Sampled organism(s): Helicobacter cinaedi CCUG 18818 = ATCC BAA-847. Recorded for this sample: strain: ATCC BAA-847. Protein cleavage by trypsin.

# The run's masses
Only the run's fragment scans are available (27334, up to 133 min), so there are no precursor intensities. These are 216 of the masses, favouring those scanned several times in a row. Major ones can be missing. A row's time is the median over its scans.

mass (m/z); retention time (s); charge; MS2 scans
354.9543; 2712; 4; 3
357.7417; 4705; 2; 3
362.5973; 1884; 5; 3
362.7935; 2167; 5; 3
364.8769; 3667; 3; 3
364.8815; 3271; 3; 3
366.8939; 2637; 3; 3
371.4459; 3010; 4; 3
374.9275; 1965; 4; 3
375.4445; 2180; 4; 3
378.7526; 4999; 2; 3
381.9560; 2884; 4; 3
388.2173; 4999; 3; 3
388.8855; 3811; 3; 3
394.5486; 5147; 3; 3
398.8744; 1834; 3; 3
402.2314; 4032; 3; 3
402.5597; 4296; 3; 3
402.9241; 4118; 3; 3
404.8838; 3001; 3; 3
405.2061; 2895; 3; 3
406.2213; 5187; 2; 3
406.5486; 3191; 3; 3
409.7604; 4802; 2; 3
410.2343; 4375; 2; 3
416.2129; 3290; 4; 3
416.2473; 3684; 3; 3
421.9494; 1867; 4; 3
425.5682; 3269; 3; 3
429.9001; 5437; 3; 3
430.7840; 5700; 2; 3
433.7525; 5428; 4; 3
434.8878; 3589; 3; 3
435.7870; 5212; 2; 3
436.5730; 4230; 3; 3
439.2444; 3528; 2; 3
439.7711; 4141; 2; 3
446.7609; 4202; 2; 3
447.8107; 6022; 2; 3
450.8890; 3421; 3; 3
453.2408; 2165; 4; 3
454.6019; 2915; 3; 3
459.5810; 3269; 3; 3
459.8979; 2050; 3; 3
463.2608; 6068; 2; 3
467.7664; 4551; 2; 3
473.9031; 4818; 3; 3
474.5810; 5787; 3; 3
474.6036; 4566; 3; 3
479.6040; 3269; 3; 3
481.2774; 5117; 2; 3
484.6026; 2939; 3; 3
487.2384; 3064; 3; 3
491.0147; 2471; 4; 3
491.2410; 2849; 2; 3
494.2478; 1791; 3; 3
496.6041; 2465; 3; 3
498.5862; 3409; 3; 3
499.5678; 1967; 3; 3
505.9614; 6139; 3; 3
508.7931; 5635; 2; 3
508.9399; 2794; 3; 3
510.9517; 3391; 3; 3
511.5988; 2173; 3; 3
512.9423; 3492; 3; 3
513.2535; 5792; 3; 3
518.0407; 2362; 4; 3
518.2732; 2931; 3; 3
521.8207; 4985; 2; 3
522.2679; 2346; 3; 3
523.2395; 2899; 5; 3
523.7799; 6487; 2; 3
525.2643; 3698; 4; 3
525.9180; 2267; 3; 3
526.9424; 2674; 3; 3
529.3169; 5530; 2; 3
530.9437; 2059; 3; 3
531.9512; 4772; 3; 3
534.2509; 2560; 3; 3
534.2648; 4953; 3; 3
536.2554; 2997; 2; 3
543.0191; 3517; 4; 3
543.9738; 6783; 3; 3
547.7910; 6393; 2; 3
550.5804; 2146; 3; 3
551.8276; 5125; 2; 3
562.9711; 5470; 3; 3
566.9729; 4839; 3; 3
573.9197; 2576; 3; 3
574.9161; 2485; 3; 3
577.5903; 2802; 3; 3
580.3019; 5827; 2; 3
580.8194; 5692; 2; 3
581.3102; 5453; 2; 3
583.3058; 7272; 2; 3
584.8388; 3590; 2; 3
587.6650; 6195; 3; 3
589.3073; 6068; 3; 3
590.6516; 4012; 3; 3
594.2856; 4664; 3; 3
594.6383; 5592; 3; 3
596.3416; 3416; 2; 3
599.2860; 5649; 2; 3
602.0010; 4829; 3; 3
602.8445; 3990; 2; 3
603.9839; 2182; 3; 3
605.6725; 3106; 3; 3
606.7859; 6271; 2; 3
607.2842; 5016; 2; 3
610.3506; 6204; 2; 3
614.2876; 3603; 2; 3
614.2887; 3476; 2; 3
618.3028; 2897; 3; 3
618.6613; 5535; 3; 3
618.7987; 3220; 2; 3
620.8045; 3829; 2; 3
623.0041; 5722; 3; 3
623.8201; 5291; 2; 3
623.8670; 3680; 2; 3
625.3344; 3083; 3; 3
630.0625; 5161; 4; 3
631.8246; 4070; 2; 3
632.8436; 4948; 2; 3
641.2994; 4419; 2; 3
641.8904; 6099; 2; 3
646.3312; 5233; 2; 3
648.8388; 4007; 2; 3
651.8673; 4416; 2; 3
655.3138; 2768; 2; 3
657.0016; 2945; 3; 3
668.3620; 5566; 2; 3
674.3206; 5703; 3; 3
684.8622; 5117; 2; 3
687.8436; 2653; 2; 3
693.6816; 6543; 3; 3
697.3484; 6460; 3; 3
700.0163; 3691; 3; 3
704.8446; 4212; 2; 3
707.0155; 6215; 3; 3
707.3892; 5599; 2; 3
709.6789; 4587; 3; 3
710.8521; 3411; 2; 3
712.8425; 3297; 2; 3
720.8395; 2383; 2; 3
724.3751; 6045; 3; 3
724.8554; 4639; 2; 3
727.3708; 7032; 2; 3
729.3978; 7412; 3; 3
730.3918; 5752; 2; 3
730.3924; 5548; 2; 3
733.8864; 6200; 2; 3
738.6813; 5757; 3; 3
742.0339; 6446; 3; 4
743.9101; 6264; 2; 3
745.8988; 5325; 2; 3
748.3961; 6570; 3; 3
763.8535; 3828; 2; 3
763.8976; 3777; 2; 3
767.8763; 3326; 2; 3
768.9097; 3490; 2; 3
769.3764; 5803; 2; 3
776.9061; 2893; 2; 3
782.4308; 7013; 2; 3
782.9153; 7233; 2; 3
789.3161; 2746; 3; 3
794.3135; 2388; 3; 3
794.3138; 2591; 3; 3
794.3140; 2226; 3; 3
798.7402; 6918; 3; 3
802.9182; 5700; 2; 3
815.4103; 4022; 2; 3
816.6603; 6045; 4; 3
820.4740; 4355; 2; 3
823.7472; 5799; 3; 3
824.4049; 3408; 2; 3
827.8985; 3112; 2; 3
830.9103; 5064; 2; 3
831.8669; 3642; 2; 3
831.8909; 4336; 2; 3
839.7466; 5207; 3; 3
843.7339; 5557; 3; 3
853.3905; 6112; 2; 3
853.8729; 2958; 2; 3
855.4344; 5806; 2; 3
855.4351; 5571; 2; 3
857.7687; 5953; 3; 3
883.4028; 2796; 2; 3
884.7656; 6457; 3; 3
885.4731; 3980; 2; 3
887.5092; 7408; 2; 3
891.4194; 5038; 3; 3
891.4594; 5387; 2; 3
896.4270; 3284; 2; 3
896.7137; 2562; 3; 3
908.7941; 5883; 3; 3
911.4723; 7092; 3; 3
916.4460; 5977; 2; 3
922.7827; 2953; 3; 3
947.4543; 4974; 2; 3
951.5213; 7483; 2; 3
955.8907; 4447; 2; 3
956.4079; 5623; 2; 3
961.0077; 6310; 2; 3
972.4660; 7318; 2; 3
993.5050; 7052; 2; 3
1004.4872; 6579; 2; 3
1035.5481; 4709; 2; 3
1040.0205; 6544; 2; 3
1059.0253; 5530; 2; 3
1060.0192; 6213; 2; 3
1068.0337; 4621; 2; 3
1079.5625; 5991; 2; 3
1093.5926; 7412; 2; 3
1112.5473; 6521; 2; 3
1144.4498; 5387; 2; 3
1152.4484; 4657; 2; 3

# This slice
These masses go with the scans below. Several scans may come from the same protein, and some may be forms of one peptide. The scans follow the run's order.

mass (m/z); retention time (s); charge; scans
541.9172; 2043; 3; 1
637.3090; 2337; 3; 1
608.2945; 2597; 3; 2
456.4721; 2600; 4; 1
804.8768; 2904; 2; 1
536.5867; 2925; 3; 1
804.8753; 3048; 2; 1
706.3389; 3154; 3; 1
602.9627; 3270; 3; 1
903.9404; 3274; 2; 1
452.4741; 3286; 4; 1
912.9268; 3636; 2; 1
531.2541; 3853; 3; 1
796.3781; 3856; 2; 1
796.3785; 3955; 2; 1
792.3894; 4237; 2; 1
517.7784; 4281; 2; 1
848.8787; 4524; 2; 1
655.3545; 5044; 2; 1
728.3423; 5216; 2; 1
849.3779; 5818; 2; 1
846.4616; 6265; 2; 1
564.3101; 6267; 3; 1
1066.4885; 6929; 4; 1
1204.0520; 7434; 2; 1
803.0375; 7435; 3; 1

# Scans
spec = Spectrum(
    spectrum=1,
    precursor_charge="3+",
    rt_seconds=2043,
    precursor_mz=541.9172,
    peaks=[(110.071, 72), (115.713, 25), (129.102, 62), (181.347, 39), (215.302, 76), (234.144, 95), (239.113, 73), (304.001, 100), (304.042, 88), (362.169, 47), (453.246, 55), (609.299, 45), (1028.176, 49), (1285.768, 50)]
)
Sequences that fit:
1) HTITAESM[Oxidation]QM[Oxidation]LDSK 90%
Peak labels: 234.144 (y2); 239.113 (b2); 110.071 (Imm-H); 129.102 (y1-18); 453.246 (b4); 609.299 (y5)

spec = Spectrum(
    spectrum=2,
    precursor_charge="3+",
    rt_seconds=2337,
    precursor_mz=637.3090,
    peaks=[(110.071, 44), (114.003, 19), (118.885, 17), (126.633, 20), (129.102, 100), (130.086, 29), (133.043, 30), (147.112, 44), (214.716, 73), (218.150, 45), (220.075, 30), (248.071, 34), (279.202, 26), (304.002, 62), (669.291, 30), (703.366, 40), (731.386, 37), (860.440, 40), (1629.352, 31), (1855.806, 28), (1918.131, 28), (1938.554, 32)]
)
Sequences that fit:
1) C[Carbamidomethyl]SVSHQTHIESSPLEAK 90%
Peak labels: 129.102 (y1-18); 218.150 (y2); 147.112 (y1); 110.071 (Imm-H); 860.440 (y8); 731.386 (y7); 248.071 (b2); 133.043 (a1); 220.075 (a2); 130.086 (y1-17)

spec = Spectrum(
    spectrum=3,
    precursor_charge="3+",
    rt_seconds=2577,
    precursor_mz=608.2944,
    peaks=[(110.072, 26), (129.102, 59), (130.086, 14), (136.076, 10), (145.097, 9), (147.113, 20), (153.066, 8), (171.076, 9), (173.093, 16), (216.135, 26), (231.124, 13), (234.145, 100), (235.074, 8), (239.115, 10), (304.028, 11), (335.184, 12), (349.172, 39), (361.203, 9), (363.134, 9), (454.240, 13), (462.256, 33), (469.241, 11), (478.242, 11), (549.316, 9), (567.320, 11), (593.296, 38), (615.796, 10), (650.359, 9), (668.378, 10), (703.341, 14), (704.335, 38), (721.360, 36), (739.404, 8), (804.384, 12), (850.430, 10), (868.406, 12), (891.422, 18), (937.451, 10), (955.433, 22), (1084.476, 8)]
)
Sequences that fit:
1) SKHTITAESM[Oxidation]QMLDSK 99%
Peak labels: 234.145 (y2); 129.102 (y1-18); 349.172 (y3); 593.296 (y5); 704.335 (y6-17); 721.360 (y6); 462.256 (y4); 216.135 (b2); 110.072 (Imm-H); 955.433 (y8); 147.113 (y1); 891.422 (y8-64); 173.093 (internal-TA); 703.341 (y6-18); 130.086 (y1-17); 454.240 (b4); 804.384 (y14^2); 868.406 (y7); 335.184 (b3-18); 478.242 (b9^2); 567.320 (b5); 469.241 (b9-18^2); 239.115 (internal-HT); 615.796 (b11^2); 668.378 (b6); 850.430 (b8-18); 145.097 (internal-TA-28); 361.203 (b7-18^2); 549.316 (b5-18); 363.134 (internal-SM[Oxidation]Q); 650.359 (b6-18); 739.404 (b7); 1084.476 (y9); 235.074 (internal-SM[Oxidation])

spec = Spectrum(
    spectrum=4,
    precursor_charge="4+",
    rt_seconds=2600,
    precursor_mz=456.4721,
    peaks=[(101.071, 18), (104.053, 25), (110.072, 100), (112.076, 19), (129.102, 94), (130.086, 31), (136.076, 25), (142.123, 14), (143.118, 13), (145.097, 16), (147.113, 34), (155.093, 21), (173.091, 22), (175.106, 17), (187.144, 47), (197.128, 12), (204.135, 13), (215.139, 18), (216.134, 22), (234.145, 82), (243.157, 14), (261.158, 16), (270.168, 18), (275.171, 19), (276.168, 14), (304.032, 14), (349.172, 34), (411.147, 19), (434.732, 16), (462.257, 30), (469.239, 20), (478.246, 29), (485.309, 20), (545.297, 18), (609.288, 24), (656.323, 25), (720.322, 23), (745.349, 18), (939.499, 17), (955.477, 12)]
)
Same neutral mass as scan 3, at another charge and at about the same time. A modification may sit on another residue here, which would move the fragments between the two sites. Recurring here: scan 3's b2, b9^2, y1, y2, y3 and y4.
Sequences that fit:
1) SKHTITAESMQM[Oxidation]LDSK 95%
Peak labels: 110.072 (Imm-H); 129.102 (y1-18); 234.145 (y2); 187.144 (internal-TI-28); 147.113 (y1); 349.172 (y3); 130.086 (y1-17); 462.257 (y4); 478.246 (b9^2); 104.053 (Imm-M); 609.288 (y5); 720.322 (y6-17); 173.091 (internal-TA); 216.134 (b2); 469.239 (b9-18^2); 101.071 (Imm-Q); 215.139 (internal-TI); 145.097 (internal-TA-28); 434.732 (b8^2); 955.477 (b9); 197.128 (internal-TI-18)

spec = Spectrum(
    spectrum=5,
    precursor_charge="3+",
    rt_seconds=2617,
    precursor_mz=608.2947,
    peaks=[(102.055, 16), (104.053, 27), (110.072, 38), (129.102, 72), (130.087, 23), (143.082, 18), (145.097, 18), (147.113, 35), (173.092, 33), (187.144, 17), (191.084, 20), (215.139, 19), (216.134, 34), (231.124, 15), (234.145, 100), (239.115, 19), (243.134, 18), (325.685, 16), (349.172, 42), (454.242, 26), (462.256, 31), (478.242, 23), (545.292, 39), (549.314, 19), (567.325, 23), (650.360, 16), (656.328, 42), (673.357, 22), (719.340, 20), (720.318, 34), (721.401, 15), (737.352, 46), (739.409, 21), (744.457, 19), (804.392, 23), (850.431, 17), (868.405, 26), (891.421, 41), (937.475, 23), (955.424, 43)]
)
The same precursor as scan 3. A modification may sit on another residue here, which would move the fragments between the two sites. The peaks in common include that scan's b5, b7, b9^2, y1, y2, y3, y4 and y8.
Sequences that fit:
1) SKHTITAESMQM[Oxidation]LDSK 99%
Peak labels: 234.145 (y2); 129.102 (y1-18); 737.352 (y6); 955.424 (y8); 349.172 (y3); 891.421 (y8-64); 545.292 (y5-64); 110.072 (Imm-H); 147.113 (y1); 216.134 (b2); 720.318 (y6-17); 173.092 (internal-TA); 462.256 (y4); 104.053 (Imm-M); 454.242 (b4); 937.475 (b9-18); 804.392 (y7-64); 478.242 (b9^2); 567.325 (b5); 130.087 (y1-17); 739.409 (b7); 719.340 (y6-18); 549.314 (b5-18); 239.115 (internal-HT); 215.139 (internal-TI); 145.097 (internal-TA-28); 187.144 (internal-TI-28); 650.360 (b6-18); 325.685 (b6-18^2); 102.055 (Imm-E); 721.401 (b7-18)

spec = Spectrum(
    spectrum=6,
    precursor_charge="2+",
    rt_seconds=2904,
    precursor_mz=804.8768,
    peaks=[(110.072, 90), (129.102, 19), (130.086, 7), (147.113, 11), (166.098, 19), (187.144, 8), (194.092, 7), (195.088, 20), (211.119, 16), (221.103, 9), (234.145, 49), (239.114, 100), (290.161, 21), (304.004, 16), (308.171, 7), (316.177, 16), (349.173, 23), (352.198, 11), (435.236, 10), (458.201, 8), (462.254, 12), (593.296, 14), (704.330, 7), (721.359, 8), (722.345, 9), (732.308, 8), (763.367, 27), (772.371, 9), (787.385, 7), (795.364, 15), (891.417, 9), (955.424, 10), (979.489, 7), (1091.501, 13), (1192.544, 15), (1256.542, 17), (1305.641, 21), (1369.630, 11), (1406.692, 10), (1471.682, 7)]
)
Sequences that fit:
1) HTITAESM[Oxidation]QMLDSK isolated at M+1 99%
Peak labels: 239.114 (b2); 110.072 (Imm-H); 234.145 (y2); 349.173 (y3); 1305.641 (y12-64); 129.102 (y1-18); 1256.542 (y11); 211.119 (a2); 1192.544 (y11-64); 795.364 (parent-18^2); 593.296 (y5); 1091.501 (y10-64); 462.254 (y4); 1369.630 (y12); 352.198 (b3); 147.113 (y1); 435.236 (b4-18); 1406.692 (y13-64); 955.424 (y8); 221.103 (b2-18); 722.345 (b7-18); 772.371 (parent-64^2); 721.359 (y6); 130.086 (y1-17); 704.330 (y6-17)

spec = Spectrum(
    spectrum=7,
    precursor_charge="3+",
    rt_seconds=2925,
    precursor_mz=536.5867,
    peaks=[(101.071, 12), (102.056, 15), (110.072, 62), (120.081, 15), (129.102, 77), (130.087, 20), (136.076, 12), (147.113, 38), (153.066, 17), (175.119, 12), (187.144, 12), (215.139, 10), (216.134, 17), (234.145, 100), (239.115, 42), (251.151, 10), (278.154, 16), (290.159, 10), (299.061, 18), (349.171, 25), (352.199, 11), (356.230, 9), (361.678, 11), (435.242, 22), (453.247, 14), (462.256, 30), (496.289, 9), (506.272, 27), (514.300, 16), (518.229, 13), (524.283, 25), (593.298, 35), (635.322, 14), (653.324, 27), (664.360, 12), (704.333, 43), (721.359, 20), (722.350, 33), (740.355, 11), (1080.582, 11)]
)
Against scan 1, this peptide measures about 15.99 Da lighter. The peaks in common include that scan's b2, b4 and y2. Shifted by that mass: that scan's y5 to 593.298.
Sequences that fit:
1) HTITAESM[Oxidation]QMLDSK 99%
Peak labels: 234.145 (y2); 129.102 (y1-18); 110.072 (Imm-H); 704.333 (y6-17); 239.115 (b2); 147.113 (y1); 593.298 (y5); 722.350 (b7-18); 462.256 (y4); 653.324 (b6); 506.272 (b5-18); 524.283 (b5); 349.171 (y3); 435.242 (b4-18); 130.087 (y1-17); 721.359 (y6); 216.134 (y2-18); 102.056 (Imm-E); 453.247 (b4); 635.322 (b6-18); 101.071 (Imm-Q); 187.144 (internal-TI-28); 740.355 (b7); 361.678 (b7-18^2); 352.199 (b3); 215.139 (internal-TI); 496.289 (a5)

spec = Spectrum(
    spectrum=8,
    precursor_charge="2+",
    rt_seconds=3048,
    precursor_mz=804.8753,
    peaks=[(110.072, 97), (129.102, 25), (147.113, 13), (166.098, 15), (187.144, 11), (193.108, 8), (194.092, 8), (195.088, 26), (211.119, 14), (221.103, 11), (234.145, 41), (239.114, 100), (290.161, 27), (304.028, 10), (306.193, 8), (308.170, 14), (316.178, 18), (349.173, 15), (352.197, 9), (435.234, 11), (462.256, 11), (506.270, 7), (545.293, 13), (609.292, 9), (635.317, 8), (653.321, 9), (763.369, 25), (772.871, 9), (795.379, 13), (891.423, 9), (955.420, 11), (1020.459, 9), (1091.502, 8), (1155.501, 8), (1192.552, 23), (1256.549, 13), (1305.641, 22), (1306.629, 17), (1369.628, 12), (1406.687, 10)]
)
Sequences that fit:
1) HTITAESMQM[Oxidation]LDSK isolated at M+1 90%
2) HTITAESM[Oxidation]QMLDSK isolated at M+1 10%
Peak labels, taking the likeliest candidate: 239.114 (b2); 110.072 (Imm-H); 234.145 (y2); 129.102 (y1-18); 1192.552 (y11-64); 1305.641 (y12-64); 349.173 (y3); 211.119 (a2); 1256.549 (y11); 147.113 (y1); 545.293 (y5-64); 1369.628 (y12); 462.256 (y4); 435.234 (b4-18); 221.103 (b2-18); 955.420 (y8); 1406.687 (y13-64); 891.423 (y8-64); 352.197 (b3); 609.292 (y5); 1020.459 (y9-64); 653.321 (b6); 635.317 (b6-18); 1091.502 (y10-64); 1155.501 (y10); 506.270 (b5-18)

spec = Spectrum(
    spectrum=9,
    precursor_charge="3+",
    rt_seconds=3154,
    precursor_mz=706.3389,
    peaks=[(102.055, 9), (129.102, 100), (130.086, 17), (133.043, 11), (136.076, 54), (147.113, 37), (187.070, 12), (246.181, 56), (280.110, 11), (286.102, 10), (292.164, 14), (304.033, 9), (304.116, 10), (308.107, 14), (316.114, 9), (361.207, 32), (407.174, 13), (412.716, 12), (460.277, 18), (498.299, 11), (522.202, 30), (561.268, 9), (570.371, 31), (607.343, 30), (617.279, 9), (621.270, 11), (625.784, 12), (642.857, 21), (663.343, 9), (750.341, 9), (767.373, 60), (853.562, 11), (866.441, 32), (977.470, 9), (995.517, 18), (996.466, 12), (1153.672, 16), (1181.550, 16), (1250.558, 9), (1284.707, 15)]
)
Sequences that fit:
1) YKKQDGSQGEEVC[Carbamidomethyl]FVDVK isolated at M+1 99%
Peak labels: 129.102 (y1-18); 767.373 (y6); 246.181 (y2); 136.076 (Imm-Y); 147.113 (y1); 866.441 (y7); 361.207 (y3); 607.343 (y5); 522.202 (internal-C[Carbamidomethyl]FVD); 460.277 (y4); 130.086 (y1-17); 1181.550 (y10); 308.107 (internal-C[Carbamidomethyl]F); 292.164 (b2); 407.174 (internal-VC[Carbamidomethyl]F); 625.784 (b11^2); 187.070 (internal-GE); 133.043 (Imm-C(cam)); 280.110 (internal-C[Carbamidomethyl]F-28); 663.343 (b5); 561.268 (b10^2); 977.470 (y8-18); 102.055 (Imm-E); 316.114 (internal-GEE); 750.341 (y6-17); 1250.558 (b11)

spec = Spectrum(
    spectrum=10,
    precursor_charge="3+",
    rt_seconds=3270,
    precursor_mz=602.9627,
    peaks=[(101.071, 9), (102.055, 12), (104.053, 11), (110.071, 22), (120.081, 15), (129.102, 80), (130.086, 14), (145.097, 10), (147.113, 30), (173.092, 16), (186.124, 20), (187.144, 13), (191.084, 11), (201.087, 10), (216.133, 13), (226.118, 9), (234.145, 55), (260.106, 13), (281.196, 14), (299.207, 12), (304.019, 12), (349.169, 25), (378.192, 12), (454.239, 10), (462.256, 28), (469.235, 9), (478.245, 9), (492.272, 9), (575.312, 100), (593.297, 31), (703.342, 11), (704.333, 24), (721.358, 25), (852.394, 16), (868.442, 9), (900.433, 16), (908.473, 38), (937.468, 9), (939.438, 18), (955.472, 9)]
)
Against scan 4, the neutral mass is about 15.99 Da lighter. The peaks in common include scan 4's b2, b9, b9^2, y1, y2, y3 and y4. Moved by the same mass: scan 4's y5 to 593.297.
Sequences that fit:
1) SKHTITAESMQMLDSK 99%
Peak labels: 129.102 (y1-18); 234.145 (y2); 593.297 (y5); 147.113 (y1); 462.256 (y4); 349.169 (y3); 721.358 (y6); 704.333 (y6-17); 110.071 (Imm-H); 939.438 (y8); 852.394 (y7); 173.092 (internal-TA); 130.086 (y1-17); 216.133 (b2); 260.106 (internal-MQ); 102.055 (Imm-E); 104.053 (Imm-M); 703.342 (y6-18); 145.097 (internal-TA-28); 454.239 (b4); 201.087 (internal-AE); 469.235 (b9-18^2); 101.071 (Imm-Q); 955.472 (b9); 937.468 (b9-18); 868.442 (b8); 478.245 (b9^2)

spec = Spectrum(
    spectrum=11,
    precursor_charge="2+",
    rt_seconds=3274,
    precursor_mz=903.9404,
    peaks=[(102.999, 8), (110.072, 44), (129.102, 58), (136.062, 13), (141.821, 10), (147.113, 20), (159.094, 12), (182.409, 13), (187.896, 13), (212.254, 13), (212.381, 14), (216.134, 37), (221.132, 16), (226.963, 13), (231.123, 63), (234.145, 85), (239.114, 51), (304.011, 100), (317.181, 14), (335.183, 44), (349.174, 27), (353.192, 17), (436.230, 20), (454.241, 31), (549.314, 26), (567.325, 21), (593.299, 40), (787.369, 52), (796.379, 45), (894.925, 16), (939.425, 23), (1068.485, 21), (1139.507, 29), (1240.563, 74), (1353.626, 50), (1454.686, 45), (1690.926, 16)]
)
Same neutral mass as scan 10, in a different charge state and at about the same time. Shared peaks include that scan's b2, b4, y1, y2, y3, y5 and y8.
Sequences that fit:
1) SKHTITAESMQMLDSK 99%
Peak labels: 234.145 (y2); 1240.563 (y11); 129.102 (y1-18); 787.369 (b14^2); 239.114 (internal-HT); 1353.626 (y12); 1454.686 (y13); 796.379 (y14^2); 110.072 (Imm-H); 335.183 (b3-18); 593.299 (y5); 216.134 (b2); 454.241 (b4); 1139.507 (y10); 349.174 (y3); 549.314 (b5-18); 939.425 (y8); 567.325 (b5); 147.113 (y1); 436.230 (b4-18); 353.192 (b3); 894.925 (parent-18^2)

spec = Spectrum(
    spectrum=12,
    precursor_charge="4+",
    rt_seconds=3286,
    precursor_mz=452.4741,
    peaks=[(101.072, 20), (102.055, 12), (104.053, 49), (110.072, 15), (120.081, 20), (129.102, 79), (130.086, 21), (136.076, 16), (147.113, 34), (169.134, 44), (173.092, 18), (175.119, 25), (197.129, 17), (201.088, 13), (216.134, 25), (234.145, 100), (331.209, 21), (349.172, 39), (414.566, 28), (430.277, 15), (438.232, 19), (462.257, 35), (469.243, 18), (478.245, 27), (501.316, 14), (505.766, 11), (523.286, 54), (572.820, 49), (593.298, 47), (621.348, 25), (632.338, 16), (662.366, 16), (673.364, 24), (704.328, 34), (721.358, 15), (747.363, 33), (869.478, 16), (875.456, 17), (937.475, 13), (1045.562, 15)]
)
Same neutral mass as scan 10, at another charge and at about the same time. Shared peaks include scan 10's b2, b9^2, y1, y2, y3, y4, y5 and y6.
Sequences that fit:
1) SKHTITAESMQMLDSK 99%
Peak labels: 234.145 (y2); 129.102 (y1-18); 104.053 (Imm-M); 593.298 (y5); 349.172 (y3); 462.257 (y4); 147.113 (y1); 704.328 (y6-17); 478.245 (b9^2); 216.134 (b2); 130.086 (y1-17); 101.072 (Imm-Q); 173.092 (internal-TA); 469.243 (b9-18^2); 110.072 (Imm-H); 721.358 (y6); 201.088 (internal-AE); 937.475 (b9-18); 102.055 (Imm-E)
Looks chimeric with: IPVGLKDNETIR/3 at m/z 452.26, with 175.119 (y1); 632.338 (y5); 747.363 (y6); 875.456 (y7); 1045.562 (y9)

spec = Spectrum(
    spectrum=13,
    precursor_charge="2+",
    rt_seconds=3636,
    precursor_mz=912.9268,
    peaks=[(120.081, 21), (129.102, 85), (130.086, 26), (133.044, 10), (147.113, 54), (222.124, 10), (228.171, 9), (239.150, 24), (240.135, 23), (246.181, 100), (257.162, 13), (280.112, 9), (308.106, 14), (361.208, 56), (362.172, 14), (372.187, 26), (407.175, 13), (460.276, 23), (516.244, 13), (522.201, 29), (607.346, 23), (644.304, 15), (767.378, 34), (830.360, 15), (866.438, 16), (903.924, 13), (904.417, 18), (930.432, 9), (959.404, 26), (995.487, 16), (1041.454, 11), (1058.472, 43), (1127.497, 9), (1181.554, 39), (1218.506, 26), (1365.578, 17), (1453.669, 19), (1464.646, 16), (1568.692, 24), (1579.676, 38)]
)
Sequences that fit:
1) KQDGSQGEEVC[Carbamidomethyl]FVDVK 99%
Peak labels: 246.181 (y2); 129.102 (y1-18); 361.208 (y3); 147.113 (y1); 1058.472 (b10); 1181.554 (y10); 1579.676 (b14); 767.378 (y6); 522.201 (internal-C[Carbamidomethyl]FVD); 130.086 (y1-17); 959.404 (b9); 372.187 (b3); 1218.506 (b11); 239.150 (b2-18); 1568.692 (y14); 607.346 (y5); 460.276 (y4); 240.135 (b2-17); 120.081 (Imm-F); 1453.669 (y13); 904.417 (parent-17^2); 1365.578 (b12); 995.487 (y8); 866.438 (y7); 1464.646 (b13); 830.360 (b8); 644.304 (b6); 308.106 (internal-C[Carbamidomethyl]F); 362.172 (internal-FVD); 903.924 (parent-18^2); 257.162 (b2); 407.175 (b8-17^2); 516.244 (b5); 1041.454 (b10-17); 133.044 (Imm-C(cam)); 280.112 (internal-C[Carbamidomethyl]F-28); 228.171 (y2-18)

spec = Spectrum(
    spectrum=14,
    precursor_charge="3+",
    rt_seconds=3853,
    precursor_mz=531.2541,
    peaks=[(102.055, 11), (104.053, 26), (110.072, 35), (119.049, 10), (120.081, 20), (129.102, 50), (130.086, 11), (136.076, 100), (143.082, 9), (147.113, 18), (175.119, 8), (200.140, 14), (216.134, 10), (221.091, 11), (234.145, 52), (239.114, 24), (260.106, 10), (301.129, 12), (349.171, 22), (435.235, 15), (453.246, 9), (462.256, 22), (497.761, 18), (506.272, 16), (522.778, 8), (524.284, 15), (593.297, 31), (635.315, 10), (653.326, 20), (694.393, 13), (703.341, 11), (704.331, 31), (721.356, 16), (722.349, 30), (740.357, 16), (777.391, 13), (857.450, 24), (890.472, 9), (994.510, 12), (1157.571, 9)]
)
Compared with scan 7, the neutral mass is about 16.00 Da lighter. Recurring here: scan 7's b6, b7, y1, y2, y3, y4, y5 and y6.
Sequences that fit:
1) HTITAESMQMLDSK 99%
Peak labels: 234.145 (y2); 129.102 (y1-18); 110.072 (Imm-H); 704.331 (y6-17); 593.297 (y5); 722.349 (b7-18); 104.053 (Imm-M); 239.114 (b2); 462.256 (y4); 349.171 (y3); 653.326 (b6); 147.113 (y1); 740.357 (b7); 506.272 (b5-18); 721.356 (y6); 435.235 (b4-18); 524.284 (b5); 703.341 (y6-18); 102.055 (Imm-E); 130.086 (y1-17); 216.134 (y2-18); 260.106 (internal-MQ); 635.315 (b6-18); 453.246 (b4)

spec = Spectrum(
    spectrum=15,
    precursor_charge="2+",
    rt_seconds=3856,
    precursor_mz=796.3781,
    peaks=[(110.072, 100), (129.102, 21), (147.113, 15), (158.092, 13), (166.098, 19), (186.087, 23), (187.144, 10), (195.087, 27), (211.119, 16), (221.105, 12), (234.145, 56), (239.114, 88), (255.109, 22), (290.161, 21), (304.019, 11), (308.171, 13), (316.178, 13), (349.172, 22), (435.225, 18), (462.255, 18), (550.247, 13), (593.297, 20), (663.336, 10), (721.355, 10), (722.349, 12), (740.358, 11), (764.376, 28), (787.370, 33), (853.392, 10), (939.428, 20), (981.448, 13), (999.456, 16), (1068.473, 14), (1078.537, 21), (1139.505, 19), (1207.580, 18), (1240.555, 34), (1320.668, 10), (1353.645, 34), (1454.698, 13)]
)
The same neutral mass as scan 14, at another charge and at about the same time. Recurring here: that scan's b2, b7, y1, y2, y3, y4, y5 and y6.
Sequences that fit:
1) HTITAESMQMLDSK 99%
Peak labels: 110.072 (Imm-H); 239.114 (b2); 234.145 (y2); 1240.555 (y11); 1353.645 (y12); 787.370 (parent-18^2); 349.172 (y3); 129.102 (y1-18); 593.297 (y5); 939.428 (y8); 1139.505 (y10); 462.255 (y4); 211.119 (a2); 999.456 (b9); 147.113 (y1); 1068.473 (y9); 1454.698 (y13); 981.448 (b9-18); 221.105 (b2-18); 722.349 (b7-18); 740.358 (b7); 721.355 (y6); 853.392 (b8-18)
Looks chimeric with: NASLESNITLDNSSK/2 at m/z 796.89, with 186.087 (b2); 550.247 (y5); 663.336 (y6); 764.376 (y7); 1078.537 (y10); 1207.580 (y11); 1320.668 (y12)

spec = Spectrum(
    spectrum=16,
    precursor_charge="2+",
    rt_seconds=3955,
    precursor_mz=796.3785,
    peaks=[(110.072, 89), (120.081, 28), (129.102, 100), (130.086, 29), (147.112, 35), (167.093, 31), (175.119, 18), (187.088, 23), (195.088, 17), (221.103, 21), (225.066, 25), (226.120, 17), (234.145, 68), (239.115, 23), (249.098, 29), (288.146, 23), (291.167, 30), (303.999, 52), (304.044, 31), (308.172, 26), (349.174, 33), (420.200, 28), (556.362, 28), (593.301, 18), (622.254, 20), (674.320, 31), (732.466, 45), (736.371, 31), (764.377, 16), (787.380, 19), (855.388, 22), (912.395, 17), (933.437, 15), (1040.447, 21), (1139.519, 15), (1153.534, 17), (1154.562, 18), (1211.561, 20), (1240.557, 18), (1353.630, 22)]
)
Same precursor as scan 15, but 2 min later. Shared peaks include that scan's b2, y1, y2, y3, y5, y10, y11 and y12.
Sequences that fit:
1) HTITAESMQMLDSK 99%
Peak labels: 129.102 (y1-18); 110.072 (Imm-H); 234.145 (y2); 147.112 (y1); 349.174 (y3); 130.086 (y1-17); 239.115 (b2); 1353.630 (y12); 221.103 (b2-18); 787.380 (parent-18^2); 1240.557 (y11); 593.301 (y5); 1139.519 (y10)

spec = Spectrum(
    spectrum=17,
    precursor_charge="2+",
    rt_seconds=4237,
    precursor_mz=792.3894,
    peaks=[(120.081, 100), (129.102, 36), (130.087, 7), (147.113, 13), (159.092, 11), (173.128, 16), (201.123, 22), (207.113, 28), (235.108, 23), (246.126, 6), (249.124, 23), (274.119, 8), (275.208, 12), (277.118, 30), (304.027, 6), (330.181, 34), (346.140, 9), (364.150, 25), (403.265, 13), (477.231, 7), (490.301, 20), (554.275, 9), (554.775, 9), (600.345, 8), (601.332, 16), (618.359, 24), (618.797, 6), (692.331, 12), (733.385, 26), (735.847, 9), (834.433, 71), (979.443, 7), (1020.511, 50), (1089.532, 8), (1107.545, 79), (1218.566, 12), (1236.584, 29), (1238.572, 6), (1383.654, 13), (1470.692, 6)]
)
Sequences that fit:
1) LSFESWTDQSGAKK 99%
Peak labels: 120.081 (Imm-F); 1107.545 (y10); 834.433 (y8); 1020.511 (y9); 129.102 (y1-18); 330.181 (b3-18); 277.118 (internal-FE); 1236.584 (y11); 207.113 (internal-SF-28); 733.385 (y7); 364.150 (internal-SFE); 618.359 (y6); 235.108 (internal-SF); 249.124 (internal-FE-28); 201.123 (b2); 490.301 (y5); 601.332 (y6-17); 173.128 (a2); 1383.654 (y12); 403.265 (y4); 147.113 (y1); 692.331 (y12^2); 1218.566 (y11-18); 275.208 (y2); 159.092 (Imm-W); 735.847 (y13^2); 554.775 (y10^2 M+1); 554.275 (y10^2); 346.140 (internal-SFE-18); 274.119 (internal-SW); 600.345 (y6-18); 1089.532 (y10-18); 130.087 (y1-17); 477.231 (b4); 246.126 (internal-SW-28); 618.797 (y11^2); 1470.692 (y13)

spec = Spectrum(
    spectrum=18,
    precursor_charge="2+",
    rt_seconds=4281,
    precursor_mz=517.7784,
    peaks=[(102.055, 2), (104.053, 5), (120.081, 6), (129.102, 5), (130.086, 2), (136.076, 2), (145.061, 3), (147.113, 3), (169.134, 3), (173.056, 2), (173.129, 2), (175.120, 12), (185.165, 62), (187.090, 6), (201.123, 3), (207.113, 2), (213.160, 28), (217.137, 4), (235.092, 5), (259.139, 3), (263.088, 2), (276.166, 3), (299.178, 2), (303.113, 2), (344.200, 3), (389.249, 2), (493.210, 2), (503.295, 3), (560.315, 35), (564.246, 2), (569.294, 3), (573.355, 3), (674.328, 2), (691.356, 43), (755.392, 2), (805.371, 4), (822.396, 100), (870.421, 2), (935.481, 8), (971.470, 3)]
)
Sequences that fit:
1) VIMMGNLTR 99%
Peak labels: 822.396 (y7); 185.165 (a2); 691.356 (y6); 560.315 (y5); 213.160 (b2); 175.120 (y1); 935.481 (y8); 104.053 (Imm-M); 235.092 (internal-MM-28); 805.371 (y7-17); 259.139 (y2-17); 276.166 (y2); 344.200 (b3); 503.295 (y4); 303.113 (internal-MGN); 263.088 (internal-MM); 389.249 (y3); 674.328 (y6-17)

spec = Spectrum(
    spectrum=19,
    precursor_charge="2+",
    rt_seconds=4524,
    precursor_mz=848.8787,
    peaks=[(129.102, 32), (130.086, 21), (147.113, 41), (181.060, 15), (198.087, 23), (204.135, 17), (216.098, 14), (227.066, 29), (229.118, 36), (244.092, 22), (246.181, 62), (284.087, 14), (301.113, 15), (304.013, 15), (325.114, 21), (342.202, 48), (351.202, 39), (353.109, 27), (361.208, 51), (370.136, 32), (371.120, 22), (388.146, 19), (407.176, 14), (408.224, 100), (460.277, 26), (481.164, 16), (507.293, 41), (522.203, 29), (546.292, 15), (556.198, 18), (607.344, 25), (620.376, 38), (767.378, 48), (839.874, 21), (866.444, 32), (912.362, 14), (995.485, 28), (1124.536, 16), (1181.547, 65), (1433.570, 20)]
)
Relative to scan 13, this peptide measures about 128.10 Da lighter. Shared peaks include that scan's y2, y3, y4, y5, y6, y7, y8 and y10. Moved by the same mass: scan 13's b3 to 244.092 (b2 here), b5 to 388.146 (b4 here).
Sequences that fit:
1) QDGSQGEEVC[Carbamidomethyl]FVDVK 99%
Peak labels: 1181.547 (y10); 246.181 (y2); 361.208 (y3); 767.378 (y6); 147.113 (y1); 229.118 (internal-EV); 866.444 (y7); 370.136 (b4-18); 129.102 (y1-18); 522.203 (internal-C[Carbamidomethyl]FVD); 227.066 (b2-17); 995.485 (y8); 460.277 (y4); 607.344 (y5); 244.092 (b2); 371.120 (b4-17); 130.086 (y1-17); 839.874 (parent-18^2); 1433.570 (b13-18); 388.146 (b4); 556.198 (b6-17); 1124.536 (y9); 301.113 (b3); 407.176 (internal-VC[Carbamidomethyl]F); 216.098 (a2); 912.362 (b9-18); 284.087 (b3-17)

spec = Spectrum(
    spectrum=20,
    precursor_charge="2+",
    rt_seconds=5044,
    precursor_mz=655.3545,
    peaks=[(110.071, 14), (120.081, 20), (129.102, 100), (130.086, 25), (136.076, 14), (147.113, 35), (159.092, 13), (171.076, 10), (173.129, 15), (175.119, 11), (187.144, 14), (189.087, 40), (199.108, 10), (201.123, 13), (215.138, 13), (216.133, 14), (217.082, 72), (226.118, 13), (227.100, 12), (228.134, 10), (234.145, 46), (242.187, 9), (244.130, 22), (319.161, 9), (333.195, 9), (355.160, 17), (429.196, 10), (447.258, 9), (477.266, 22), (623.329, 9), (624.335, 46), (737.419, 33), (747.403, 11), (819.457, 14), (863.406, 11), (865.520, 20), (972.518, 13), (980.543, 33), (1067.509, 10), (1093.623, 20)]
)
Sequences that fit:
1) SEIDKLFGSVSK 99%
Peak labels: 129.102 (y1-18); 217.082 (b2); 624.335 (y6); 234.145 (y2); 189.087 (a2); 147.113 (y1); 737.419 (y7); 980.543 (y9); 130.086 (y1-17); 477.266 (y5); 244.130 (internal-DK); 1093.623 (y10); 865.520 (y8); 120.081 (Imm-F); 216.133 (y2-18); 242.187 (internal-KL)

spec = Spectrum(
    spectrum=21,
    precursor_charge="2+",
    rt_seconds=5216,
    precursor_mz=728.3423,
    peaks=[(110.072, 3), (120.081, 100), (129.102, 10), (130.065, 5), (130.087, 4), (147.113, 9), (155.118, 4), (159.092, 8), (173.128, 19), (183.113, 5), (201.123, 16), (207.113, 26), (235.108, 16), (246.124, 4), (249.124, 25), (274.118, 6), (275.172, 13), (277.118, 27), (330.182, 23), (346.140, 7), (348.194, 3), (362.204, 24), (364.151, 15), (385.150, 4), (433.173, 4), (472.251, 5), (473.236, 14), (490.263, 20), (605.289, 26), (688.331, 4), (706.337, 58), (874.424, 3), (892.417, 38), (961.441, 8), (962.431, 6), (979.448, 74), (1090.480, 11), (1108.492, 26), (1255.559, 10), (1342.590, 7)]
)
Compared with scan 17, this peptide measures about 128.09 Da lighter. The peaks in common include scan 17's b2 and y1. Shifted by that mass: that scan's y4 to 275.172 (y3 here), y5 to 362.204 (y4 here), y6 to 490.263 (y5 here), y7 to 605.289 (y6 here), y8 to 706.337 (y7 here).
Sequences that fit:
1) LSFESWTDQSGAK 99%
Peak labels: 120.081 (Imm-F); 979.448 (y9); 706.337 (y7); 892.417 (y8); 277.118 (internal-FE); 605.289 (y6); 207.113 (internal-SF-28); 1108.492 (y10); 249.124 (internal-FE-28); 362.204 (y4); 330.182 (b3-18); 490.263 (y5); 173.128 (a2); 235.108 (internal-SF); 201.123 (b2); 364.151 (internal-SFE); 473.236 (y5-17); 275.172 (y3); 1090.480 (y10-18); 1255.559 (y11); 129.102 (y1-18); 147.113 (y1); 961.441 (y9-18); 159.092 (Imm-W); 1342.590 (y12); 346.140 (internal-SFE-18); 274.118 (internal-SW); 183.113 (b2-18); 472.251 (y5-18); 246.124 (internal-SW-28); 688.331 (y7-18); 130.087 (y1-17); 348.194 (b3)

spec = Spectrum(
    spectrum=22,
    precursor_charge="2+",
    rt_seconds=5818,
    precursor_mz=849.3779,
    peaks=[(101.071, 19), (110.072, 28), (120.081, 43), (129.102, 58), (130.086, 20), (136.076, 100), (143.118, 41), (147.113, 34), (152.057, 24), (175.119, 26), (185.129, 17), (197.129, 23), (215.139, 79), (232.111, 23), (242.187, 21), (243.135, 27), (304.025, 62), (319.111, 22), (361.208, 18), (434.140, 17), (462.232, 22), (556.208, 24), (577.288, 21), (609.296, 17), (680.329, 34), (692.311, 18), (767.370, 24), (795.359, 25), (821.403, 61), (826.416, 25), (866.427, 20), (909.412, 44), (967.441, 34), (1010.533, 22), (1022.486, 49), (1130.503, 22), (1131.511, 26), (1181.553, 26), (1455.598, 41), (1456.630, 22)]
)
Sequences that fit:
1) QDGSQGEEVC[Carbamidomethyl]FVDVK isolated at M+1 75%
Peak labels: 129.102 (y1-18); 120.081 (Imm-F); 147.113 (y1); 1181.553 (y10); 767.370 (y6); 556.208 (b6-17); 130.086 (y1-17); 101.071 (a1); 361.208 (y3)

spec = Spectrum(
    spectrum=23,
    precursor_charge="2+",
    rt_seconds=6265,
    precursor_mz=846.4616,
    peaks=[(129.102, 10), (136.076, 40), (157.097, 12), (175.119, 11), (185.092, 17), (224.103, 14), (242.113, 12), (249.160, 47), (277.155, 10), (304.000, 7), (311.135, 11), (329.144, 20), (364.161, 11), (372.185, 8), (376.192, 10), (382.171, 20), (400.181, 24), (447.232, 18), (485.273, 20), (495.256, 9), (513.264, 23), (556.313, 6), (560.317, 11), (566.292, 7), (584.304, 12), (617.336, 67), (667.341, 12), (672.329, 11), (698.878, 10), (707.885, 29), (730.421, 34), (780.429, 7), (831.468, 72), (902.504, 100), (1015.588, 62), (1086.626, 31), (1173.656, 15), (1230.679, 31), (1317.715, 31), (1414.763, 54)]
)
Sequences that fit:
1) YLPSGSALATIGLASNR isolated at M+1 99%
Peak labels: 902.504 (y9); 831.468 (y8); 617.336 (y6); 1015.588 (y10); 1414.763 (y15); 249.160 (a2); 136.076 (Imm-Y); 730.421 (y7); 1086.626 (y11); 1230.679 (y13); 1317.715 (y14); 707.885 (y15^2); 400.181 (internal-PSGSA); 513.264 (internal-PSGSAL); 329.144 (internal-PSGS); 447.232 (y4); 185.092 (internal-PS); 1173.656 (y12); 224.103 (internal-PSG-18); 157.097 (internal-PS-28); 242.113 (internal-PSG); 560.317 (y5); 175.119 (y1); 376.192 (y3); 698.878 (y15-18^2); 277.155 (b2)

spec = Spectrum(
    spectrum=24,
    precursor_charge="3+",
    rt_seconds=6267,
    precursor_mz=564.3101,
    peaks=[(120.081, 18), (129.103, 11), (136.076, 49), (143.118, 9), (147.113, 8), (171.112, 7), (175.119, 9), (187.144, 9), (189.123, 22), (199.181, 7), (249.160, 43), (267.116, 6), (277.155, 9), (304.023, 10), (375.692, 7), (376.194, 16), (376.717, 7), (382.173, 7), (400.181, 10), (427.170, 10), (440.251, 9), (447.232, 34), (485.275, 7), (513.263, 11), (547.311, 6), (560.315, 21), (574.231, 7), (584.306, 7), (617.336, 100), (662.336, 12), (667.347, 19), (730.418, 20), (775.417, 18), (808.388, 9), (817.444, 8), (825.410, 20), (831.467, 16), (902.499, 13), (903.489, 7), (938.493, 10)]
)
Sequences that fit:
1) YLPSGSALATIGLASNR 99%
Peak labels: 617.336 (y6); 136.076 (Imm-Y); 249.160 (a2); 447.232 (y4); 560.315 (y5); 730.418 (y7); 376.194 (y3); 831.467 (y8); 902.499 (y9); 513.263 (internal-PSGSAL); 400.181 (internal-PSGSA); 175.119 (y1); 277.155 (b2); 143.118 (internal-IG-28); 171.112 (internal-IG)

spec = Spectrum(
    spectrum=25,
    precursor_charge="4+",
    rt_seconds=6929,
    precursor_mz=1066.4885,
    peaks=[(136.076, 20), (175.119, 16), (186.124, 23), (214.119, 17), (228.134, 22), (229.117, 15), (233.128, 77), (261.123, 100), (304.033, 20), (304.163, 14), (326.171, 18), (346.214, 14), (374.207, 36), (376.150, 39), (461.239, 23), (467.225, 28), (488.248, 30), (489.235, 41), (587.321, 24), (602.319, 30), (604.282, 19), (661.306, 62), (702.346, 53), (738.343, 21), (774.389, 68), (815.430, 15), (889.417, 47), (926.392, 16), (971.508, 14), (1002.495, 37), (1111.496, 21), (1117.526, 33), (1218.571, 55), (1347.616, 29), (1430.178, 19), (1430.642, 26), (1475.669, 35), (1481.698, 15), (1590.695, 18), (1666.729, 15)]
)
Sequences that fit: not identified

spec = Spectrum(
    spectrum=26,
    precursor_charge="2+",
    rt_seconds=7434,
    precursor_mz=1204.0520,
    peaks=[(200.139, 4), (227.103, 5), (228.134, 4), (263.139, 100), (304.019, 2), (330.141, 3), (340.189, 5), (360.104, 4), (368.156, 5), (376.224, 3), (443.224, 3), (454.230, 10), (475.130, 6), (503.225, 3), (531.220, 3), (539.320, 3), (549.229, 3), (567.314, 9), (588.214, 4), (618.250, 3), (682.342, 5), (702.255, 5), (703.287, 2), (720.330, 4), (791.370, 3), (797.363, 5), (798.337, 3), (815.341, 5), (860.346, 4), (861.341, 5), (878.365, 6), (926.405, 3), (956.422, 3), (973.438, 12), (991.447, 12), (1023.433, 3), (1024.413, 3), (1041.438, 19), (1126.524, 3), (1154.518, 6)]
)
Sequences that fit:
1) EAAGGYSQNIPEINIDDEDLPF 60%
Peak labels: 263.139 (y2); 973.438 (b10-18); 991.447 (b10); 454.230 (internal-NIPE); 567.314 (internal-PEINI); 878.365 (b9); 475.130 (internal-DDED); 340.189 (internal-IPE); 682.342 (internal-PEINID); 368.156 (b5-18); 227.103 (internal-PE); 861.341 (b9-17); 228.134 (internal-NI); 860.346 (b9-18); 360.104 (internal-DDE); 200.139 (internal-NI-28); 531.220 (b6-18); 443.224 (internal-SQNI); 618.250 (b7-18); 549.229 (b6); 330.141 (internal-SQN); 376.224 (y3)

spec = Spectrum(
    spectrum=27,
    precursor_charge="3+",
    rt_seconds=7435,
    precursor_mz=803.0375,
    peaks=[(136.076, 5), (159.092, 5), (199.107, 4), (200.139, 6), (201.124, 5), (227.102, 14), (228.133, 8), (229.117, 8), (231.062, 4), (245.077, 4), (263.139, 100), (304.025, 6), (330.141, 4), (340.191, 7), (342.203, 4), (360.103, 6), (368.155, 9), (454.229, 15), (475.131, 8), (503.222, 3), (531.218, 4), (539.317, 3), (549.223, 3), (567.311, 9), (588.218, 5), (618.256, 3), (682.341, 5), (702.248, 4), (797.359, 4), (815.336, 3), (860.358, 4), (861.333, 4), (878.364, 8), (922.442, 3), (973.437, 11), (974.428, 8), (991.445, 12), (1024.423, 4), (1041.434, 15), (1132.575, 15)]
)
Sequences that fit:
1) EAAGGYSQNIPEINIDDEDLPF 60%
Peak labels: 263.139 (y2); 454.229 (internal-NIPE); 227.102 (internal-PE); 991.445 (b10); 973.437 (b10-18); 567.311 (internal-PEINI); 368.155 (b5-18); 878.364 (b9); 475.131 (internal-DDED); 974.428 (b10-17); 229.117 (internal-ID); 228.133 (internal-NI); 200.139 (internal-NI-28); 360.103 (internal-DDE); 682.341 (internal-PEINID); 201.124 (internal-ID-28); 136.076 (Imm-Y); 860.358 (b9-18); 861.333 (b9-17); 245.077 (internal-DE); 797.359 (parent-17^3); 330.141 (internal-SQN); 199.107 (internal-PE-28); 531.218 (b6-18); 231.062 (internal-DD); 549.223 (b6); 618.256 (b7-18)

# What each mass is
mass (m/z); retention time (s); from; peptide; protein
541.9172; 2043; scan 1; HTITAESM[Oxidation]QM[Oxidation]LDSK; ssb
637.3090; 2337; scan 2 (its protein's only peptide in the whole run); C[Carbamidomethyl]SVSHQTHIESSPLEAK; EamA domain-containing protein (A0AAI8QGH2) (rests on one peptide)
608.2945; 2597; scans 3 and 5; SKHTITAESM[Oxidation]QMLDSK; ssb
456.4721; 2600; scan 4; SKHTITAESMQM[Oxidation]LDSK; ssb
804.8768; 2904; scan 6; HTITAESM[Oxidation]QMLDSK isolated at M+1; ssb
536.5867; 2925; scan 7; HTITAESM[Oxidation]QMLDSK; ssb
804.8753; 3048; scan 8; HTITAESMQM[Oxidation]LDSK isolated at M+1 (site uncertain); ssb
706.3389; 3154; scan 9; YKKQDGSQGEEVC[Carbamidomethyl]FVDVK isolated at M+1; ssb
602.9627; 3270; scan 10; SKHTITAESMQMLDSK; ssb
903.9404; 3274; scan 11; SKHTITAESMQMLDSK; ssb
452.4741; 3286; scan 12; SKHTITAESMQMLDSK; ssb
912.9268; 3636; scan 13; KQDGSQGEEVC[Carbamidomethyl]FVDVK; ssb
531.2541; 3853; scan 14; HTITAESMQMLDSK; ssb
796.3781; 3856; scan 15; HTITAESMQMLDSK; ssb
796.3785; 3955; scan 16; HTITAESMQMLDSK; ssb
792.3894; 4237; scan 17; LSFESWTDQSGAKK; ssb
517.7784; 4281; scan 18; VIMMGNLTR; ssb
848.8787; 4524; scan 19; QDGSQGEEVC[Carbamidomethyl]FVDVK; ssb
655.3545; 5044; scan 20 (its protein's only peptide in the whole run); SEIDKLFGSVSK; smpB (rests on one peptide)
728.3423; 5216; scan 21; LSFESWTDQSGAK; ssb
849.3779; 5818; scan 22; QDGSQGEEVC[Carbamidomethyl]FVDVK isolated at M+1 (uncertain); ssb, if the peptide is right
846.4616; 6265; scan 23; YLPSGSALATIGLASNR isolated at M+1; ssb
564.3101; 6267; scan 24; YLPSGSALATIGLASNR; ssb
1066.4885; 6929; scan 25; not assigned; -
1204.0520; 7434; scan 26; EAAGGYSQNIPEINIDDEDLPF (uncertain); ssb, if the peptide is right
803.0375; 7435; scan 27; EAAGGYSQNIPEINIDDEDLPF (uncertain); ssb, if the peptide is right

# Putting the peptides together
- Scans 1, 3, 4, 5, 6, 7, 8, 9, 10, 11, 12, 13, 14, 15, 16, 17, 18, 19, 21, 23 and 24: 9 peptides of Single-stranded DNA-binding protein (ssb, A0AAI8ML66). These scans cover residues 5-13, 19-35, 37-54 and 79-108 of its 184 residues. Scans 22, 26 and 27 may belong here too.